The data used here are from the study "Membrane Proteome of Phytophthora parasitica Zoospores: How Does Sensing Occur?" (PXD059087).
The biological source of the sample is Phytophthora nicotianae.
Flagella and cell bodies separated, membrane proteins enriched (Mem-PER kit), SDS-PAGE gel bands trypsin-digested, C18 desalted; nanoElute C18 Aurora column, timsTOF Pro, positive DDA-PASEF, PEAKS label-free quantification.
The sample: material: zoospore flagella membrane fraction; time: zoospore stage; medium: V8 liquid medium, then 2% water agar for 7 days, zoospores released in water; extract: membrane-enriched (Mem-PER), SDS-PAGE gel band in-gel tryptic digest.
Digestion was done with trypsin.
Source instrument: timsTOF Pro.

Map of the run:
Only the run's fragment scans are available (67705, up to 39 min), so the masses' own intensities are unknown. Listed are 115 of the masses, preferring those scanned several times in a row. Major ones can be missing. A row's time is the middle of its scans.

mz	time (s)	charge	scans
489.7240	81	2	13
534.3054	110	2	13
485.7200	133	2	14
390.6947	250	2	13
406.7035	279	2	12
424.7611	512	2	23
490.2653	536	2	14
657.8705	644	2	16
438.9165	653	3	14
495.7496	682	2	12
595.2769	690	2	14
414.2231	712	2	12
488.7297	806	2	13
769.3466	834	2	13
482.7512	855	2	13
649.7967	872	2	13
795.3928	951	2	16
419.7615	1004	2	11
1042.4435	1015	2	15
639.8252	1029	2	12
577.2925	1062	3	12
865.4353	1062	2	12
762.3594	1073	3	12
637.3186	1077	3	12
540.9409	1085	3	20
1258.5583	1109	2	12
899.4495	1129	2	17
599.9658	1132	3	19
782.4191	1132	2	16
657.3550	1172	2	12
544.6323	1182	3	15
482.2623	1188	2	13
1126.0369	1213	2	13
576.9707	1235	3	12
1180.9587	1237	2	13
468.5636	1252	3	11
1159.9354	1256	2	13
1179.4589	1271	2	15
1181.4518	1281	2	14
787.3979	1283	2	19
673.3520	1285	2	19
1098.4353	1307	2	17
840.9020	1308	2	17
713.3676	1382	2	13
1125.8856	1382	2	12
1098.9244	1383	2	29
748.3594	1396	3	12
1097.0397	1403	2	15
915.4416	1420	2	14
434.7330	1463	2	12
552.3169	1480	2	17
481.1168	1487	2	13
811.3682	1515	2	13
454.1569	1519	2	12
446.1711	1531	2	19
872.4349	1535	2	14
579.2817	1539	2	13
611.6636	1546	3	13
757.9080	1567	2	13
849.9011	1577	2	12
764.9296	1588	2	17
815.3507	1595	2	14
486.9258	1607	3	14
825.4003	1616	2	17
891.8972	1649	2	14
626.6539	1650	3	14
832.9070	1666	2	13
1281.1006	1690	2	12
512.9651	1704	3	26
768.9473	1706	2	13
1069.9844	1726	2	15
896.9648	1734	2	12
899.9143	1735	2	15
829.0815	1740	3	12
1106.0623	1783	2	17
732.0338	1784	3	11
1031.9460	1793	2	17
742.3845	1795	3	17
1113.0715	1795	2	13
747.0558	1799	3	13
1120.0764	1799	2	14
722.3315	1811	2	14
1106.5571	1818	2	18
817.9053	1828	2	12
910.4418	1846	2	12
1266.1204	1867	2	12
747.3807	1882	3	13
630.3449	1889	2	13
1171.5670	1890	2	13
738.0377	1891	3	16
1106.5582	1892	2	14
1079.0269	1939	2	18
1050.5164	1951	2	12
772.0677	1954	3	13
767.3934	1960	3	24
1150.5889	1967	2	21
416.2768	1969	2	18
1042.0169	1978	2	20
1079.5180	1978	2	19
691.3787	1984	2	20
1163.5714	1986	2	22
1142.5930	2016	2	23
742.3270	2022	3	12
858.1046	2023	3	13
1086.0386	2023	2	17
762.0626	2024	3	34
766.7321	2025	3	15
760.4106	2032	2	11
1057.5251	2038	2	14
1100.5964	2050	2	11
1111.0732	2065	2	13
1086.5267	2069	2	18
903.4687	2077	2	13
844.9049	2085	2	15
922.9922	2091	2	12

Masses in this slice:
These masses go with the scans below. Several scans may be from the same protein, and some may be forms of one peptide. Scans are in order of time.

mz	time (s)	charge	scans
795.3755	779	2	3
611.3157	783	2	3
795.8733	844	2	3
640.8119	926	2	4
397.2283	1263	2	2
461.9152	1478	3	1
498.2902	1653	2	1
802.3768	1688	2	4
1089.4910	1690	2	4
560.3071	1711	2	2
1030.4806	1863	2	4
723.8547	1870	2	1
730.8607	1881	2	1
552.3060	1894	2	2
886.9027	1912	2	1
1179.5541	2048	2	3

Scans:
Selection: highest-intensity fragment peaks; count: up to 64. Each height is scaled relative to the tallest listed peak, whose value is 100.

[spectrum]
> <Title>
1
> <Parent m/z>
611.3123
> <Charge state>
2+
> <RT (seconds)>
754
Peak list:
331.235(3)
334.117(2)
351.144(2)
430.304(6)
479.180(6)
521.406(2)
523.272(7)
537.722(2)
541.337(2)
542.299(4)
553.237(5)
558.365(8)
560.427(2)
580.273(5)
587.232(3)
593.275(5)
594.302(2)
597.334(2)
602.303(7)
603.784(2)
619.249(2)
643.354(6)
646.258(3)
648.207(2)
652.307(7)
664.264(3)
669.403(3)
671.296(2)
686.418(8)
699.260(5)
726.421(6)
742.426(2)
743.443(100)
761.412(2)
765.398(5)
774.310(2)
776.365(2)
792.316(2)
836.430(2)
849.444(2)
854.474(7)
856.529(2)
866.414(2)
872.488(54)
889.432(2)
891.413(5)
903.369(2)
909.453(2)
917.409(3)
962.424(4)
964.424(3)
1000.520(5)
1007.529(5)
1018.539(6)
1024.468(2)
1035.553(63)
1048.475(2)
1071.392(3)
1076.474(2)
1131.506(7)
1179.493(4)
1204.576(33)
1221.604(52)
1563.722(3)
Sequence: GEYEGQQVAIK
Probability: 99%
Also possible: none
Source protein: TKL protein kinase (L914_20658, W2HVW3)
Annotation: 743.443 = y_7 | 1035.553 = y_9 | 872.488 = y_8 | 686.418 = y_6 | 558.365 = y_5 | 602.303 = parent-H2O 2+ | 854.474 = y_8-H2O | 479.180 = b_4 | 726.421 = y_7-NH3 | 430.304 = y_4 | 962.424 = b_9 | 331.235 = y_3 | 664.264 = b_6 | 646.258 = b_6-H2O | 669.403 = y_6-NH3 | 541.337 = y_5-NH3 | 792.316 = b_7 | 774.310 = b_7-H2O

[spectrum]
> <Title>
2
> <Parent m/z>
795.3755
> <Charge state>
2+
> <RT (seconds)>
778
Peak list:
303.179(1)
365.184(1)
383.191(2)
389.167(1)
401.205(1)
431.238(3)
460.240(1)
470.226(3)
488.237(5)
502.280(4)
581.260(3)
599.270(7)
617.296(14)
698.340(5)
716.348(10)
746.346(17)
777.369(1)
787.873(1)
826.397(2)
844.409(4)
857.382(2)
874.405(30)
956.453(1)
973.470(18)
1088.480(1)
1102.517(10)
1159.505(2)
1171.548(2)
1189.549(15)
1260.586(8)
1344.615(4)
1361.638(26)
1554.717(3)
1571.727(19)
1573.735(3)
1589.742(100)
Sequence: EVTASEVQEDAQQR
Probability: 99%
Also possible: none
Source protein: TKL protein kinase (L914_20658, W2HVW3)
Annotation: 1589.742 = parent | 874.405 = y_7 | 1361.638 = y_12 | 973.470 = y_8 | 746.346 = y_6 | 1189.549 = y_10 | 1102.517 = y_9 | 716.348 = b_7 | 1260.586 = y_11 | 599.270 = b_6-H2O | 698.340 = b_7-H2O | 488.237 = b_5 | 844.409 = b_8 | 1344.615 = y_12-NH3 | 502.280 = y_4 | 431.238 = y_3 | 470.226 = b_5-H2O | 1171.548 = y_10-H2O | 383.191 = b_4-H2O | 826.397 = b_8-H2O | 857.382 = y_7-NH3 | 1088.480 = b_10 | 389.167 = TASE internal | 303.179 = y_2 | 401.205 = b_4 | 956.453 = y_8-NH3 | 460.240 = a_5

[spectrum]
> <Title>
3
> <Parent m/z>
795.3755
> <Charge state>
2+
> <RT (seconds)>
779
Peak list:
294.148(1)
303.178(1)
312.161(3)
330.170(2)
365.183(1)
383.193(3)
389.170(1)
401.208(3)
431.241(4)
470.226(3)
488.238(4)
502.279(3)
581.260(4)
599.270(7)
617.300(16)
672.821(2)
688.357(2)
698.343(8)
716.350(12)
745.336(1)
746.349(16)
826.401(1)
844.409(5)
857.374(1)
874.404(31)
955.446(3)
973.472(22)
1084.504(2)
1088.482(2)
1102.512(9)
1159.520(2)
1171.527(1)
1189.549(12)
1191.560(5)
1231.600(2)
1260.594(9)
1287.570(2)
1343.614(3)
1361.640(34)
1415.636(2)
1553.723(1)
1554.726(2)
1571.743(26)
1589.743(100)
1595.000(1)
Same precursor as scan 2 and at about the same time. Recurring here: scan 2's y_4, y_6, y_7, y_8, y_9, y_10, y_11 and y_12.
Sequence: EVTASEVQEDAQQR
Probability: 99%
Also possible: none
Source protein: TKL protein kinase (L914_20658, W2HVW3)
Annotation: 1589.743 = parent | 1361.640 = y_12 | 874.404 = y_7 | 973.472 = y_8 | 746.349 = y_6 | 617.300 = y_5 | 1189.549 = y_10 | 716.350 = b_7 | 1102.512 = y_9 | 1260.594 = y_11 | 698.343 = b_7-H2O | 599.270 = b_6-H2O | 844.409 = b_8 | 431.241 = y_3 | 488.238 = b_5 | 383.193 = b_4-H2O | 1343.614 = y_12-H2O | 401.208 = b_4 | 955.446 = b_9-H2O | 502.279 = y_4 | 470.226 = b_5-H2O | 312.161 = b_3-H2O | 330.170 = b_3 | 1088.482 = b_10 | 688.357 = a_7 | 1159.520 = b_11 | 672.821 = y_12-NH3 2+ | 1287.570 = b_12 | 1415.636 = b_13 | 1084.504 = y_9-H2O | 303.178 = y_2 | 1171.527 = y_10-H2O | 857.374 = y_7-NH3 | 389.170 = TASE internal | 826.401 = b_8-H2O

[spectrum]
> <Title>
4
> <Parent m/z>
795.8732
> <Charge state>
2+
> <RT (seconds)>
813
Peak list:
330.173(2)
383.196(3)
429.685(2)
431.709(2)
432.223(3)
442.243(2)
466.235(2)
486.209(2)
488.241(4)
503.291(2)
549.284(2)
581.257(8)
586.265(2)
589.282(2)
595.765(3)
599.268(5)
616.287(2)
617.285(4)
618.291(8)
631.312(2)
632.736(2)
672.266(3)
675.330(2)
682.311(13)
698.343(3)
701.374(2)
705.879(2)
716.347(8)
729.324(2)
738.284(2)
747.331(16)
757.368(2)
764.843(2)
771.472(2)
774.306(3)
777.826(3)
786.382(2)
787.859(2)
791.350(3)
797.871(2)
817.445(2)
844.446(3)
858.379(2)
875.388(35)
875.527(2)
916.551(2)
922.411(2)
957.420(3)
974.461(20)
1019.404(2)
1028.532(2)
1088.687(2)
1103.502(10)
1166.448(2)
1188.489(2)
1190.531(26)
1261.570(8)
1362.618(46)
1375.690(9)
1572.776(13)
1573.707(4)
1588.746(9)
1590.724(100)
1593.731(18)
Relative to scan 2, this peptide measures about 1.00 Da heavier. Shared peaks include scan 2's b_5 and b_7. Moved by the same mass: that scan's y_3 to 432.223, y_6 to 747.331, y_7 to 875.388, y_8 to 974.461, y_9 to 1103.502.
Sequence: EVTASEVQEDAQQ(+0.98)R
Probability: 50%
Also possible: EVTASEVQEDAQ(+0.98)QR - 45%
Same sequence; the site is what is uncertain.
Source protein: TKL protein kinase (L914_20658, W2HVW3)
Annotation (best match): 1590.724 = parent | 1362.618 = y_12 | 875.388 = y_7 | 1190.531 = y_10 | 974.461 = y_8 | 747.331 = y_6 | 1103.502 = y_9 | 716.347 = b_7 | 1261.570 = y_11 | 618.291 = y_5 | 599.268 = b_6-H2O | 488.241 = b_5 | 617.285 = b_6 | 957.420 = y_8-NH3 | 595.765 = y_10 2+ | 698.343 = b_7-H2O | 432.223 = y_3 | 383.196 = b_4-H2O | 330.173 = b_3 | 729.324 = y_6-H2O | 429.685 = y_7-NH3 2+ | 589.282 = a_6

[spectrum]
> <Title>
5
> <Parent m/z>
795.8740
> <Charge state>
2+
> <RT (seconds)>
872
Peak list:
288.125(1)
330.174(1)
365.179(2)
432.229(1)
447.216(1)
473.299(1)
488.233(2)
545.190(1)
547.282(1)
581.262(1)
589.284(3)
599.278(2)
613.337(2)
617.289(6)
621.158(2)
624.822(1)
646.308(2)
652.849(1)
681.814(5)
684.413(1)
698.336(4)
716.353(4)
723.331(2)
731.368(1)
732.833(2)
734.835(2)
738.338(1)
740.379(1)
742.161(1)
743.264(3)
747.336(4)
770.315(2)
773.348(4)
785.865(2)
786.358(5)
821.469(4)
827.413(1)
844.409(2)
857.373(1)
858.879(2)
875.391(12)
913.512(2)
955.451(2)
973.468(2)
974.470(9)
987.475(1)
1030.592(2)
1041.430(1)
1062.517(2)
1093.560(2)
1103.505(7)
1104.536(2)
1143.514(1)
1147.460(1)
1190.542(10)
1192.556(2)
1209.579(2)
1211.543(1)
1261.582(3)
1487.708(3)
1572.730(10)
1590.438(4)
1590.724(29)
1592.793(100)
Against scan 2, the neutral mass is about 1.00 Da heavier. Recurring here: that scan's b_5, b_7 and b_8. Moved by the same mass: that scan's y_3 to 432.229, y_6 to 747.336, y_7 to 875.391, y_8 to 974.470, y_9 to 1103.505.
Sequence: EVTASEVQEDAQQ(+0.98)R
Probability: 50%
Also possible: EVTASEVQEDAQ(+0.98)QR - 45%
Same sequence; the site is what is uncertain.
Source protein: TKL protein kinase (L914_20658, W2HVW3)
Annotation (best match): 875.391 = y_7 | 1190.542 = y_10 | 974.470 = y_8 | 1103.505 = y_9 | 617.289 = b_6 | 681.814 = y_12 2+ | 698.336 = b_7-H2O | 716.353 = b_7 | 747.336 = y_6 | 589.284 = a_6 | 1261.582 = y_11 | 488.233 = b_5 | 844.409 = b_8 | 599.278 = b_6-H2O | 973.468 = b_9 | 955.451 = b_9-H2O | 857.373 = y_7-H2O | 432.229 = y_3 | 330.174 = b_3

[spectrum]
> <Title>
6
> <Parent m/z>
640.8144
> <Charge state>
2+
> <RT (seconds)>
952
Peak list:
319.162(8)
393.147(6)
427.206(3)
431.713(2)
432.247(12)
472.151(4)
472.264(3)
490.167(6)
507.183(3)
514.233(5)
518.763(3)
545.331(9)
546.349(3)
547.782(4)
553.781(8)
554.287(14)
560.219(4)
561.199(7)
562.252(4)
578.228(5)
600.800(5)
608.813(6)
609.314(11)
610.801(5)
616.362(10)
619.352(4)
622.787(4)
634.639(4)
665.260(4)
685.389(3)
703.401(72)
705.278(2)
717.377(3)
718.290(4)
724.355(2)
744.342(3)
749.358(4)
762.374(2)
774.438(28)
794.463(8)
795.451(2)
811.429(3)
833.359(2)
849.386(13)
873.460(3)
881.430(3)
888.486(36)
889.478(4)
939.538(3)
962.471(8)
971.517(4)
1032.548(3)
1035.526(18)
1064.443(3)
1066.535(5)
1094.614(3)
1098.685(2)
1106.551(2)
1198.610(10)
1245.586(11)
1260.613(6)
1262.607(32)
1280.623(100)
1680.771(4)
Sequence: SSAM(+15.99)NASALLGDK
Probability: 99%
Also possible: none
Source protein: TKL protein kinase (L914_20658, W2HVW3)
Annotation: 1280.623 = parent | 703.401 = y_7 | 888.486 = y_9 | 774.438 = y_8 | 1035.526 = y_10 | 849.386 = b_9 | 432.247 = y_4 | 616.362 = y_6 | 545.331 = y_5 | 553.781 = y_11 2+ | 319.162 = y_3 | 962.471 = b_10 | 561.199 = b_6-NH3 | 393.147 = b_4 | 608.813 = parent-CH4SO 2+ | 490.167 = b_5-NH3 | 578.228 = b_6 | 971.517 = y_10-CH4SO | 665.260 = b_7 | 718.290 = b_8-H2O | 560.219 = b_6-H2O | 507.183 = b_5 | 685.389 = y_7-H2O | 1106.551 = y_11

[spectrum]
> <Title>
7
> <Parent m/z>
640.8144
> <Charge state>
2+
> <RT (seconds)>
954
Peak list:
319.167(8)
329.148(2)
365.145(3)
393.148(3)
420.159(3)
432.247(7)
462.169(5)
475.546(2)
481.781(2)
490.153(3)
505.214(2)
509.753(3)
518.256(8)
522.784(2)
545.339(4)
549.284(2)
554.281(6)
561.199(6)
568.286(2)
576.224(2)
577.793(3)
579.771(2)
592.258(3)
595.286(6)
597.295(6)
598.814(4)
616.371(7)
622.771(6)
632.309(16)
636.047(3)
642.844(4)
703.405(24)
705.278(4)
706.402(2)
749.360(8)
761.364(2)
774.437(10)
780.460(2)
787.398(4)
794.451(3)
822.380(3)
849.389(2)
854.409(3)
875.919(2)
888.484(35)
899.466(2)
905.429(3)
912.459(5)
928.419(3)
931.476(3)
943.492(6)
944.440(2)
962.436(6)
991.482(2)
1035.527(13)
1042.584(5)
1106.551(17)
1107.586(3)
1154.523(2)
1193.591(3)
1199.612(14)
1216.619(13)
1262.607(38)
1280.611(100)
The same precursor as scan 6 and at about the same time. Shared peaks include that scan's y_4, y_5, y_6, y_7, y_8, y_9, y_10 and y_11.
Sequence: SSAM(+15.99)NASALLGDK
Probability: 99%
Also possible: none
Source protein: TKL protein kinase (L914_20658, W2HVW3)
Annotation: 888.484 = y_9 | 703.405 = y_7 | 1106.551 = y_11 | 632.309 = parent-NH3 2+ | 1035.527 = y_10 | 774.437 = y_8 | 518.256 = y_10 2+ | 319.167 = y_3 | 432.247 = y_4 | 616.371 = y_6 | 597.295 = y_12 2+ | 561.199 = b_6-NH3 | 545.339 = y_5 | 509.753 = y_10-NH3 2+ | 490.153 = b_5-NH3 | 420.159 = SAM(+15.99)N internal | 1193.591 = y_12 | 393.148 = b_4 | 944.440 = b_10-H2O | 329.148 = b_4-CH4SO | 849.389 = b_9

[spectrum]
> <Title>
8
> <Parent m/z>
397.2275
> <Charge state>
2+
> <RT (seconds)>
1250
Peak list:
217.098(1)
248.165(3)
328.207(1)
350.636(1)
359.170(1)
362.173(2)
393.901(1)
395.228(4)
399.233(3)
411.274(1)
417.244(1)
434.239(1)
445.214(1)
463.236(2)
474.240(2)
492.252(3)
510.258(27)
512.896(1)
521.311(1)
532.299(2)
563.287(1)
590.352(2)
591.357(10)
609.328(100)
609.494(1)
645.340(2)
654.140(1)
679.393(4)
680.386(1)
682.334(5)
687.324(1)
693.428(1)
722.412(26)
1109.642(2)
Sequence: ALVDFTK
Probability: 95%
Also possible: none
Source protein: TKL protein kinase (L914_20658, W2HVW3)
Annotation: 609.328 = y_5 | 510.258 = y_4 | 722.412 = y_6 | 395.228 = y_3 | 248.165 = y_2 | 492.252 = y_4-H2O | 362.173 = VDF internal

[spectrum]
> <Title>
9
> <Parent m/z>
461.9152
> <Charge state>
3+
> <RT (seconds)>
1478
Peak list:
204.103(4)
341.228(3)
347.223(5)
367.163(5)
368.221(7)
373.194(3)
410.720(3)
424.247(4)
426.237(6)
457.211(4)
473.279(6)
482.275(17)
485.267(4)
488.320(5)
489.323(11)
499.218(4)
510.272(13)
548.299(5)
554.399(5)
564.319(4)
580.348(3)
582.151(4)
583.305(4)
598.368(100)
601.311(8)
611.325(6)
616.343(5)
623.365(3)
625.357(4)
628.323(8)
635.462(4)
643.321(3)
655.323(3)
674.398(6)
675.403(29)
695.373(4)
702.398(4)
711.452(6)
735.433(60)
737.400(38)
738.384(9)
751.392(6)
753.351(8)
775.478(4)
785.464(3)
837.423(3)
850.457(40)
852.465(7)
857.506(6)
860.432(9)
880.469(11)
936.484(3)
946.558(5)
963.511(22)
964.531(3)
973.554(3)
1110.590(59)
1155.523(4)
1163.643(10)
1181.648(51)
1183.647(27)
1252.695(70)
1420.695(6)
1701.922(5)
Sequence: MAAFLDHPNIVR
Probability: 99%
Also possible: none
Source protein: TKL protein kinase (L914_20658, W2HVW3)
Annotation: 598.368 = y_5 | 1252.695 = y_11 | 735.433 = y_6 | 1110.590 = y_9 | 1181.648 = y_10 | 850.457 = y_7 | 482.275 = y_8 2+ | 1163.643 = y_10-H2O | 368.221 = y_6 2+

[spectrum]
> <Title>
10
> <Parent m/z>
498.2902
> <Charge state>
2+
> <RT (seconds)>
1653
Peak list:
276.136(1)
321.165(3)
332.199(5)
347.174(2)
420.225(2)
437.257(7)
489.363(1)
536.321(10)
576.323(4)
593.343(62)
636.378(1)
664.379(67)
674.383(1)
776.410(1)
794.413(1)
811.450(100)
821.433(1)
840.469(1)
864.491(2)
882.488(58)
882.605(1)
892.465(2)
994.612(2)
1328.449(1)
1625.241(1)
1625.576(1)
Sequence: IAFAGVVYR
Probability: 99%
Also possible: none
Source protein: TKL protein kinase (L914_20658, W2HVW3)
Annotation: 811.450 = y_7 | 664.379 = y_6 | 593.343 = y_5 | 882.488 = y_8 | 536.321 = y_4 | 437.257 = y_3 | 332.199 = b_3 | 420.225 = y_3-NH3 | 347.174 = AFAG internal | 276.136 = FAG internal

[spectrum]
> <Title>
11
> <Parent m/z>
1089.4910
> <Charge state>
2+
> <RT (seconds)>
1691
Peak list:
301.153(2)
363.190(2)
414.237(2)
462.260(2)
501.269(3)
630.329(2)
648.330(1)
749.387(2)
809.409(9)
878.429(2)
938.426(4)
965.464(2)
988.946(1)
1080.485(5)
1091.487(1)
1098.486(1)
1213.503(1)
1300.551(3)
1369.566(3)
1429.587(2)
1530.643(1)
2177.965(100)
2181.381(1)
Sequence: SNVISFTESDC(+57.02)EPSYVESK
Probability: 99%
Also possible: none
Source protein: TKL protein kinase (L914_20658, W2HVW3)
Annotation: 2177.965 = parent | 809.409 = y_7 | 1080.485 = b_10 | 501.269 = b_5 | 1369.566 = b_12 | 1300.551 = y_11 | 363.190 = y_3 | 462.260 = y_4 | 1429.587 = y_12 | 414.237 = b_4 | 878.429 = b_8 | 630.329 = b_6-H2O | 301.153 = b_3 | 749.387 = b_7 | 965.464 = b_9 | 988.946 = y_17 2+ | 1530.643 = y_13 | 1098.486 = y_9 | 1213.503 = y_10

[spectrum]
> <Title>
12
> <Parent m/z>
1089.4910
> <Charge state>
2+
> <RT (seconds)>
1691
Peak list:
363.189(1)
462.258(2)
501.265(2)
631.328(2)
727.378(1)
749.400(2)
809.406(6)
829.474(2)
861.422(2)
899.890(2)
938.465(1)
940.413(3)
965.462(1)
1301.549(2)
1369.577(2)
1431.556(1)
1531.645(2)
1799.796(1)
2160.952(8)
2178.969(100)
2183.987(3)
The same precursor as scan 11 and at about the same time. Recurring here: that scan's b_5, b_9, b_12, y_3, y_4 and y_7.
Sequence: SNVISFTESDC(+57.02)EPSYVESK
Probability: 90%
Also possible: none
Source protein: TKL protein kinase (L914_20658, W2HVW3)
Annotation: 809.406 = y_7 | 462.258 = y_4 | 501.265 = b_5 | 1369.577 = b_12 | 965.462 = b_9 | 363.189 = y_3

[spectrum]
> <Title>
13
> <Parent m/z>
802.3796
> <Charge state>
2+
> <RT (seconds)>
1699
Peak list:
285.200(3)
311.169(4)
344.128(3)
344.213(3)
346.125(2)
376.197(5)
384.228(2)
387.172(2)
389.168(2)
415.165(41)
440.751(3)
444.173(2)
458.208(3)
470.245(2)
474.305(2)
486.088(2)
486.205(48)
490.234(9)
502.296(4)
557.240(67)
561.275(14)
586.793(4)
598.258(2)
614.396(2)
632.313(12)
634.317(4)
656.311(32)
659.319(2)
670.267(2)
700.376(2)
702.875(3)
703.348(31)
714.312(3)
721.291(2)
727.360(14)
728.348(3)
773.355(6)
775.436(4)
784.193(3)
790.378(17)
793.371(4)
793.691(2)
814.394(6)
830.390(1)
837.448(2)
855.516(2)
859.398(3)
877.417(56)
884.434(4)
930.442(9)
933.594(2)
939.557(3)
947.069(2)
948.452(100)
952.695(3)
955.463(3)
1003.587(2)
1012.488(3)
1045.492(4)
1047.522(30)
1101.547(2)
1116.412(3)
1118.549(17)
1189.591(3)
Sequence: C(+39.99)TVAAAVASSAAANNSR
Probability: 70%
Also possible: something unlisted - 30%
Source protein: TKL protein kinase (L914_20658, W2HVW3), if the peptide is right
Annotation: 948.452 = y_10 | 557.240 = b_6 | 877.417 = y_9 | 486.205 = b_5 | 415.165 = b_4 | 656.311 = b_7 | 703.348 = y_7 | 1047.522 = y_11 | 1118.549 = y_12 | 790.378 = y_8 | 561.275 = y_5 | 632.313 = y_6 | 490.234 = y_4 | 930.442 = y_10-H2O | 773.355 = y_8-NH3 | 376.197 = y_3 | 793.371 = parent-H2O 2+ | 586.793 = y_13-NH3 2+ | 859.398 = y_9-H2O | 1189.591 = y_13 | 458.208 = a_5 | 344.128 = b_3 | 1101.547 = y_12-NH3 | 387.172 = a_4

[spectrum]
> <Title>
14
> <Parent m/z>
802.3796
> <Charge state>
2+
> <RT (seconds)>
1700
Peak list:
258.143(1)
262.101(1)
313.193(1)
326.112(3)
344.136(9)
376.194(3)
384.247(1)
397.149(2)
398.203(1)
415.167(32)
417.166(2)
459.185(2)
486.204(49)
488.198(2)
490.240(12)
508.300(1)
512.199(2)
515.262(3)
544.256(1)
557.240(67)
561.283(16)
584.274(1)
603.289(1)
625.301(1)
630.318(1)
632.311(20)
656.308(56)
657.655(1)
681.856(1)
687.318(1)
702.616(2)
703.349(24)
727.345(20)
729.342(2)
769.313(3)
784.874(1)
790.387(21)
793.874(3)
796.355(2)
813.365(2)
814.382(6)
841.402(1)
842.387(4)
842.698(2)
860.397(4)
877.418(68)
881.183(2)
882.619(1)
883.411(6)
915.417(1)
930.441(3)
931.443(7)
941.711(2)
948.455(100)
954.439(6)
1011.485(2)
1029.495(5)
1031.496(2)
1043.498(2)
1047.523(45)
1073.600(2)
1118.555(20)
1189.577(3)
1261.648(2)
Sequence: C(+39.99)TVAAAVASSAAANNSR
Probability: 70%
Also possible: something unlisted - 30%
Source protein: TKL protein kinase (L914_20658, W2HVW3), if the peptide is right
Annotation: 948.455 = y_10 | 877.418 = y_9 | 557.240 = b_6 | 656.308 = b_7 | 486.204 = b_5 | 1047.523 = y_11 | 415.167 = b_4 | 703.349 = y_7 | 790.387 = y_8 | 632.311 = y_6 | 727.345 = b_8 | 1118.555 = y_12 | 561.283 = y_5 | 490.240 = y_4 | 883.411 = b_10-H2O | 814.382 = b_9 | 954.439 = b_11-H2O | 1029.495 = y_11-H2O | 860.397 = y_9-NH3 | 376.194 = y_3 | 515.262 = y_11-H2O 2+ | 793.874 = parent-NH3 2+ | 930.441 = y_10-H2O | 1189.577 = y_13 | 326.112 = b_3-H2O | 397.149 = b_4-H2O | 1043.498 = b_12 | 796.355 = b_9-H2O | 544.256 = y_5-NH3

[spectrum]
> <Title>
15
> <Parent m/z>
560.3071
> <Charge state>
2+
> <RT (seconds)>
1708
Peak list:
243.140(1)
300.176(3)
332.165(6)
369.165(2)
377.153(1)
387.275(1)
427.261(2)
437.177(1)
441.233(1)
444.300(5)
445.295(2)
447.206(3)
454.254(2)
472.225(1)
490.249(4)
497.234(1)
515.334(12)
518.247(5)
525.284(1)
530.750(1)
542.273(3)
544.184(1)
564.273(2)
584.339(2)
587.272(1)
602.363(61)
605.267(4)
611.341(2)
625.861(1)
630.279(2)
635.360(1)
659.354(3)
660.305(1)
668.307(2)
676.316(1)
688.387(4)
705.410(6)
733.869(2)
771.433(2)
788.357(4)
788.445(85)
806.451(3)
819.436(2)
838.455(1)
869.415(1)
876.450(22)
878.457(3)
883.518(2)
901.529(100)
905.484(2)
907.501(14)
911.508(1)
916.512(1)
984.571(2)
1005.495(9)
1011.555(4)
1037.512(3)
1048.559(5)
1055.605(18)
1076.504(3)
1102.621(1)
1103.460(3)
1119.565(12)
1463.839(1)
Sequence: AM(+15.99)LWSAGLVR
Probability: 99%
Also possible: none
Source protein: TKL protein kinase (L914_20658, W2HVW3)
Annotation: 901.529 = y_8 | 788.445 = y_7 | 602.363 = y_6 | 515.334 = y_5 | 332.165 = b_3 | 444.300 = y_4 | 1048.559 = y_9 | 518.247 = b_4 | 605.267 = b_5 | 490.249 = a_4 | 447.206 = M(+15.99)LW internal | 984.571 = y_9-CH4SO | 427.261 = y_4-NH3 | 883.518 = y_8-H2O | 676.316 = b_6 | 587.272 = b_5-H2O | 387.275 = y_3

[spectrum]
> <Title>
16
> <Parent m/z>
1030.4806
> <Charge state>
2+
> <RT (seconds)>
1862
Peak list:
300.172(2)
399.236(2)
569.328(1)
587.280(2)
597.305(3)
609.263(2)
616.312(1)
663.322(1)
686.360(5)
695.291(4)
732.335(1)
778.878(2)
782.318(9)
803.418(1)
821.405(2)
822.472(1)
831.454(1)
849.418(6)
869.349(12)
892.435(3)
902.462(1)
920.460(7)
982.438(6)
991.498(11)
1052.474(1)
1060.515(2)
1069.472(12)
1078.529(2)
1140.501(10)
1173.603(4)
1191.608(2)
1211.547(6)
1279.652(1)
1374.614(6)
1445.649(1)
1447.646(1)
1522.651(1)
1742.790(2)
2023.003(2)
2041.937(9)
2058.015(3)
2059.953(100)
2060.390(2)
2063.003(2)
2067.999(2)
Sequence: LWVSEAYAASLSSSDDSGSK
Probability: 99%
Also possible: none
Source protein: TKL protein kinase (L914_20658, W2HVW3)
Annotation: 2059.953 = parent | 869.349 = y_9 | 1069.472 = y_11 | 991.498 = b_9 | 1140.501 = y_12 | 782.318 = y_8 | 920.460 = b_8 | 1211.547 = y_13 | 849.418 = b_7 | 982.438 = y_10 | 1374.614 = y_14 | 686.360 = b_6 | 695.291 = y_7 | 1173.603 = b_11-H2O | 597.305 = b_5-H2O | 399.236 = b_3 | 1742.790 = y_18-H2O | 1078.529 = b_10 | 1191.608 = b_11 | 1060.515 = b_10-H2O | 300.172 = b_2 | 902.462 = b_8-H2O | 1445.649 = y_15

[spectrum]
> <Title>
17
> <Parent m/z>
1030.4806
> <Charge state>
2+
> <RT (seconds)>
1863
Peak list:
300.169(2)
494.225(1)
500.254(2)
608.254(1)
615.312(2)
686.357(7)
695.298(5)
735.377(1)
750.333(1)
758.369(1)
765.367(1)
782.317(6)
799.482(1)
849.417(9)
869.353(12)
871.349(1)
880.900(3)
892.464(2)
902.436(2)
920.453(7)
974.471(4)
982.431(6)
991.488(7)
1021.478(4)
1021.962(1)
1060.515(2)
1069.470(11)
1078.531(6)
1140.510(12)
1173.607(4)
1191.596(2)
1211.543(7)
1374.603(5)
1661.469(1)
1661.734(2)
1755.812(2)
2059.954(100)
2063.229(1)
The same precursor as scan 16 and at about the same time. The peaks in common include that scan's y_7, y_8, y_9, y_10, y_11, y_12, y_13 and y_14.
Sequence: LWVSEAYAASLSSSDDSGSK
Probability: 99%
Also possible: none
Source protein: TKL protein kinase (L914_20658, W2HVW3)
Annotation: 2059.954 = parent | 1140.510 = y_12 | 869.353 = y_9 | 1069.470 = y_11 | 849.417 = b_7 | 920.453 = b_8 | 991.488 = b_9 | 1211.543 = y_13 | 686.357 = b_6 | 1078.531 = b_10 | 982.431 = y_10 | 782.317 = y_8 | 1374.603 = y_14 | 695.298 = y_7 | 1021.478 = parent-H2O 2+ | 1173.607 = b_11-H2O | 880.900 = y_18 2+ | 892.464 = a_8 | 615.312 = b_5 | 1191.596 = b_11 | 300.169 = b_2 | 1661.734 = y_17 | 1060.515 = b_10-H2O | 902.436 = b_8-H2O | 608.254 = y_6 | 1021.962 = parent-NH3 2+

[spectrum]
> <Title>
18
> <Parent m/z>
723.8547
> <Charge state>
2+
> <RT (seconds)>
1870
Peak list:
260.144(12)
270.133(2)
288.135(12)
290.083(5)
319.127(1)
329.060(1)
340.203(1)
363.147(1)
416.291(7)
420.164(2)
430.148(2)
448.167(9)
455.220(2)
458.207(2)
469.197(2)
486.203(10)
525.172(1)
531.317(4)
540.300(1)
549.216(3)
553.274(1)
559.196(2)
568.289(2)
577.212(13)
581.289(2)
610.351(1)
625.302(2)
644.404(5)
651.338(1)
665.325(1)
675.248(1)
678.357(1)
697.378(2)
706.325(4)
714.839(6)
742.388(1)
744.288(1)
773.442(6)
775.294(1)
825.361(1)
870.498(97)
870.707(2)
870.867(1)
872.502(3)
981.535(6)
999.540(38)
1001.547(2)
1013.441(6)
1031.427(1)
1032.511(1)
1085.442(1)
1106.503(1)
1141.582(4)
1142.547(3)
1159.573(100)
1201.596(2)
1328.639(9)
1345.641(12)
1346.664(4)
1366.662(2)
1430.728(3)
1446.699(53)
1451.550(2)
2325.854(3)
Sequence: TWC(+57.02)EPEIDLGVK
Probability: 99%
Also possible: none
Source protein: TKL protein kinase (L914_20658, W2HVW3)
Annotation: 1159.573 = y_10 | 870.498 = y_8 | 1446.699 = parent | 999.540 = y_9 | 577.212 = b_4 | 260.144 = a_2 | 288.135 = b_2 | 1345.641 = y_11 | 448.167 = b_3 | 1328.639 = y_11-NH3 | 416.291 = y_4 | 981.535 = y_9-H2O | 773.442 = y_7 | 714.839 = parent-H2O 2+ | 290.083 = C(+57.02)E internal | 644.404 = y_6 | 531.317 = y_5 | 549.216 = a_4 | 1142.547 = y_10-NH3 | 559.196 = b_4-H2O | 1031.427 = b_8

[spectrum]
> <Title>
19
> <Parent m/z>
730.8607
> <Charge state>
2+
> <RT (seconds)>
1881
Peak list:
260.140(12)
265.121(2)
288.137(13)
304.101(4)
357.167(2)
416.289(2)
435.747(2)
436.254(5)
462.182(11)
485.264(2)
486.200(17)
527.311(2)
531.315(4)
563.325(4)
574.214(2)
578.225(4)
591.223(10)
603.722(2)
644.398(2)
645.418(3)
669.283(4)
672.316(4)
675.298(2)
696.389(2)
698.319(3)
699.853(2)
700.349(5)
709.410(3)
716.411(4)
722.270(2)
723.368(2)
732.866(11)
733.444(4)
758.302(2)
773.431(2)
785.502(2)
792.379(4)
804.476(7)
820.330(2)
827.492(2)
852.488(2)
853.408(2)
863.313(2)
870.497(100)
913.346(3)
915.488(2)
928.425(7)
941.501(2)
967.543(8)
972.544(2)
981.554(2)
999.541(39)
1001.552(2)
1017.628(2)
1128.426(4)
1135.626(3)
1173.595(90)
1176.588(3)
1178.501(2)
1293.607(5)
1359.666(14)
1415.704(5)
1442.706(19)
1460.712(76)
Compared with scan 18, this peptide measures about 14.01 Da heavier. Recurring here: scan 18's b_2, y_4, y_5, y_6, y_7, y_8 and y_9. Moved by the same mass: that scan's b_3 to 462.182, b_4 to 591.223, y_10 to 1173.595, y_11 to 1359.666.
Sequence: TWC(+71.04)EPEIDLGVK
Probability: 90%
Also possible: none
Source protein: TKL protein kinase (L914_20658, W2HVW3)
Annotation: 870.497 = y_8 | 1173.595 = y_10 | 1460.712 = parent | 999.541 = y_9 | 1359.666 = y_11 | 288.137 = b_2 | 260.140 = a_2 | 462.182 = b_3 | 591.223 = b_4 | 531.315 = y_5 | 773.431 = y_7 | 435.747 = y_8 2+ | 644.398 = y_6 | 416.289 = y_4 | 852.488 = y_8-H2O

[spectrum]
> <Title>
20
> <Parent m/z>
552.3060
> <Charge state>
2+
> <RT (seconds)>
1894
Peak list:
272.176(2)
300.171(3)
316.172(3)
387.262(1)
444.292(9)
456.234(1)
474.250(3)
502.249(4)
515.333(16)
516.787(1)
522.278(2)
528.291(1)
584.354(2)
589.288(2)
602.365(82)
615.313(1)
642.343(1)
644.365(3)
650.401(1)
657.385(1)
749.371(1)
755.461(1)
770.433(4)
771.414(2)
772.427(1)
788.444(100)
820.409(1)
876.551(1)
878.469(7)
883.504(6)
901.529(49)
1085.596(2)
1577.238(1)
Against scan 15, the neutral mass is about 16.00 Da lighter. Shared peaks include that scan's y_4, y_5, y_6, y_7 and y_8. Moved by the same mass: that scan's b_3 to 316.172, b_4 to 502.249.
Sequence: AMLWSAGLVR
Probability: 99%
Also possible: none
Source protein: TKL protein kinase (L914_20658, W2HVW3)
Annotation: 788.444 = y_7 | 602.365 = y_6 | 901.529 = y_8 | 515.333 = y_5 | 444.292 = y_4 | 883.504 = y_8-H2O | 502.249 = b_4 | 770.433 = y_7-H2O | 316.172 = b_3 | 300.171 = LW internal | 272.176 = LW-CO internal | 771.414 = y_7-NH3 | 589.288 = b_5 | 584.354 = y_6-H2O | 516.787 = y_9 2+

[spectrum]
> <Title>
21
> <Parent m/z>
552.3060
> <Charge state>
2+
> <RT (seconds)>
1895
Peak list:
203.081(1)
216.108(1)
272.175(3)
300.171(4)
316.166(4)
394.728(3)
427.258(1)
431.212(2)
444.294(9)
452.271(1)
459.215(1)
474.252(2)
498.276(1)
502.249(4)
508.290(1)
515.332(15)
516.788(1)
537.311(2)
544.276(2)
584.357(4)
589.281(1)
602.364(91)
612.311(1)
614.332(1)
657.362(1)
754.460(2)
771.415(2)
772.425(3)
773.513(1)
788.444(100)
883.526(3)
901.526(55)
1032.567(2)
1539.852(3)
Same precursor as scan 20 and at about the same time. Recurring here: that scan's b_4, b_5, y_4, y_5, y_6, y_7, y_8 and y_9 2+.
Sequence: AMLWSAGLVR
Probability: 99%
Also possible: none
Source protein: TKL protein kinase (L914_20658, W2HVW3)
Annotation: 788.444 = y_7 | 602.364 = y_6 | 901.526 = y_8 | 515.332 = y_5 | 444.294 = y_4 | 300.171 = LW internal | 316.166 = b_3 | 502.249 = b_4 | 584.357 = y_6-H2O | 272.175 = LW-CO internal | 394.728 = y_7 2+ | 771.415 = y_7-NH3 | 474.252 = a_4 | 1032.567 = y_9 | 431.212 = MLW internal | 589.281 = b_5 | 516.788 = y_9 2+

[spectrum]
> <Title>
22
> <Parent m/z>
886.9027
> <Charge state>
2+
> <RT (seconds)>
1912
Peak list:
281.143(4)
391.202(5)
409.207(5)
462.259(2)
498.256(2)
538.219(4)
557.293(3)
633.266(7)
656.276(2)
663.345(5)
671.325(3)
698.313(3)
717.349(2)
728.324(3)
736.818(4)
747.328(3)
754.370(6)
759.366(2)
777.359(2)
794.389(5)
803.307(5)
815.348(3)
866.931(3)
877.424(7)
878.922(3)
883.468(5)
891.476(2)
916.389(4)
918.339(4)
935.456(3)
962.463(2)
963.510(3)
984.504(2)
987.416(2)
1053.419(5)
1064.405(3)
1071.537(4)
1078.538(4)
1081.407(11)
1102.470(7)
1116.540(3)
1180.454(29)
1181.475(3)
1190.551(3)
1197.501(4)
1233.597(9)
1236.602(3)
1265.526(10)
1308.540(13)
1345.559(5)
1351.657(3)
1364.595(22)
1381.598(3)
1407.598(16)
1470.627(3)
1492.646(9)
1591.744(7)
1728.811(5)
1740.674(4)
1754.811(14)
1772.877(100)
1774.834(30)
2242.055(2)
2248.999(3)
Sequence: AIPESDDSTADYVQVY
Probability: 99%
Also possible: none
Source protein: TKL protein kinase (L914_20658, W2HVW3)
Annotation: 1364.595 = b_13 | 1265.526 = b_12 | 1492.646 = b_14 | 1102.470 = b_11 | 1591.744 = b_15 | 1345.559 = y_12-NH3 | 391.202 = y_3-H2O | 409.207 = y_3 | 916.389 = b_9 | 815.348 = b_8 | 728.324 = b_7 | 987.416 = b_10 | 498.256 = b_5

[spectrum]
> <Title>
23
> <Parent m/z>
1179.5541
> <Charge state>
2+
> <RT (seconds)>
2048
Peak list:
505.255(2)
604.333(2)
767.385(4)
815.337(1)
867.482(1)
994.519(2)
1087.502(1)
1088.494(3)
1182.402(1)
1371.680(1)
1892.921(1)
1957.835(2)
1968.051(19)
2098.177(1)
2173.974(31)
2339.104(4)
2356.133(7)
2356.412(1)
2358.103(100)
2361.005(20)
Sequence: AIPESDDSTADYVQVYVLC(+57.02)GR
Probability: 90%
Also possible: none
Source protein: TKL protein kinase (L914_20658, W2HVW3)
Annotation: 2358.103 = parent | 2173.974 = y_19 | 767.385 = y_6 | 604.333 = y_5 | 994.519 = y_8 | 505.255 = y_4 | 1371.680 = y_11 | 1087.502 = y_19 2+ | 815.337 = b_8

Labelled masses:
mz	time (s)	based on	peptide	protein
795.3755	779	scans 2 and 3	EVTASEVQEDAQQR	TKL protein kinase (W2HVW3)
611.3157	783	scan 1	GEYEGQQVAIK	TKL protein kinase (W2HVW3)
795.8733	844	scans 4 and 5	EVTASEVQEDAQQ(+0.98)R (site uncertain)	TKL protein kinase (W2HVW3)
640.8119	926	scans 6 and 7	SSAM(+15.99)NASALLGDK	TKL protein kinase (W2HVW3)
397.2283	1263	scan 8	ALVDFTK	TKL protein kinase (W2HVW3)
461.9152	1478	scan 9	MAAFLDHPNIVR	TKL protein kinase (W2HVW3)
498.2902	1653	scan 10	IAFAGVVYR	TKL protein kinase (W2HVW3)
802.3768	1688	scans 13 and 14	C(+39.99)TVAAAVASSAAANNSR (uncertain)	TKL protein kinase (W2HVW3), if the peptide is right
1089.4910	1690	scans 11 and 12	SNVISFTESDC(+57.02)EPSYVESK	TKL protein kinase (W2HVW3)
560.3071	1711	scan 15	AM(+15.99)LWSAGLVR	TKL protein kinase (W2HVW3)
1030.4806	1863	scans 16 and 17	LWVSEAYAASLSSSDDSGSK	TKL protein kinase (W2HVW3)
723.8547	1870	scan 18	TWC(+57.02)EPEIDLGVK	TKL protein kinase (W2HVW3)
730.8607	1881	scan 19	TWC(+71.04)EPEIDLGVK	TKL protein kinase (W2HVW3)
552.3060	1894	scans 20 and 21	AMLWSAGLVR	TKL protein kinase (W2HVW3)
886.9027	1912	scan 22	AIPESDDSTADYVQVY	TKL protein kinase (W2HVW3)
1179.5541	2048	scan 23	AIPESDDSTADYVQVYVLC(+57.02)GR	TKL protein kinase (W2HVW3)

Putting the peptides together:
- Scans 1, 2, 3, 4, 5, 6, 7, 8, 9, 10, 11, 12, 15, 16, 17, 18, 19, 20, 21, 22 and 23: 12 peptides of TKL protein kinase (L914_20658, W2HVW3). These scans cover residues 65-95, 120-138, 219-264, 376-384, 398-408, 426-438, 442-448 and 452-463 of its 674 residues. Scans 13 and 14 may belong here too.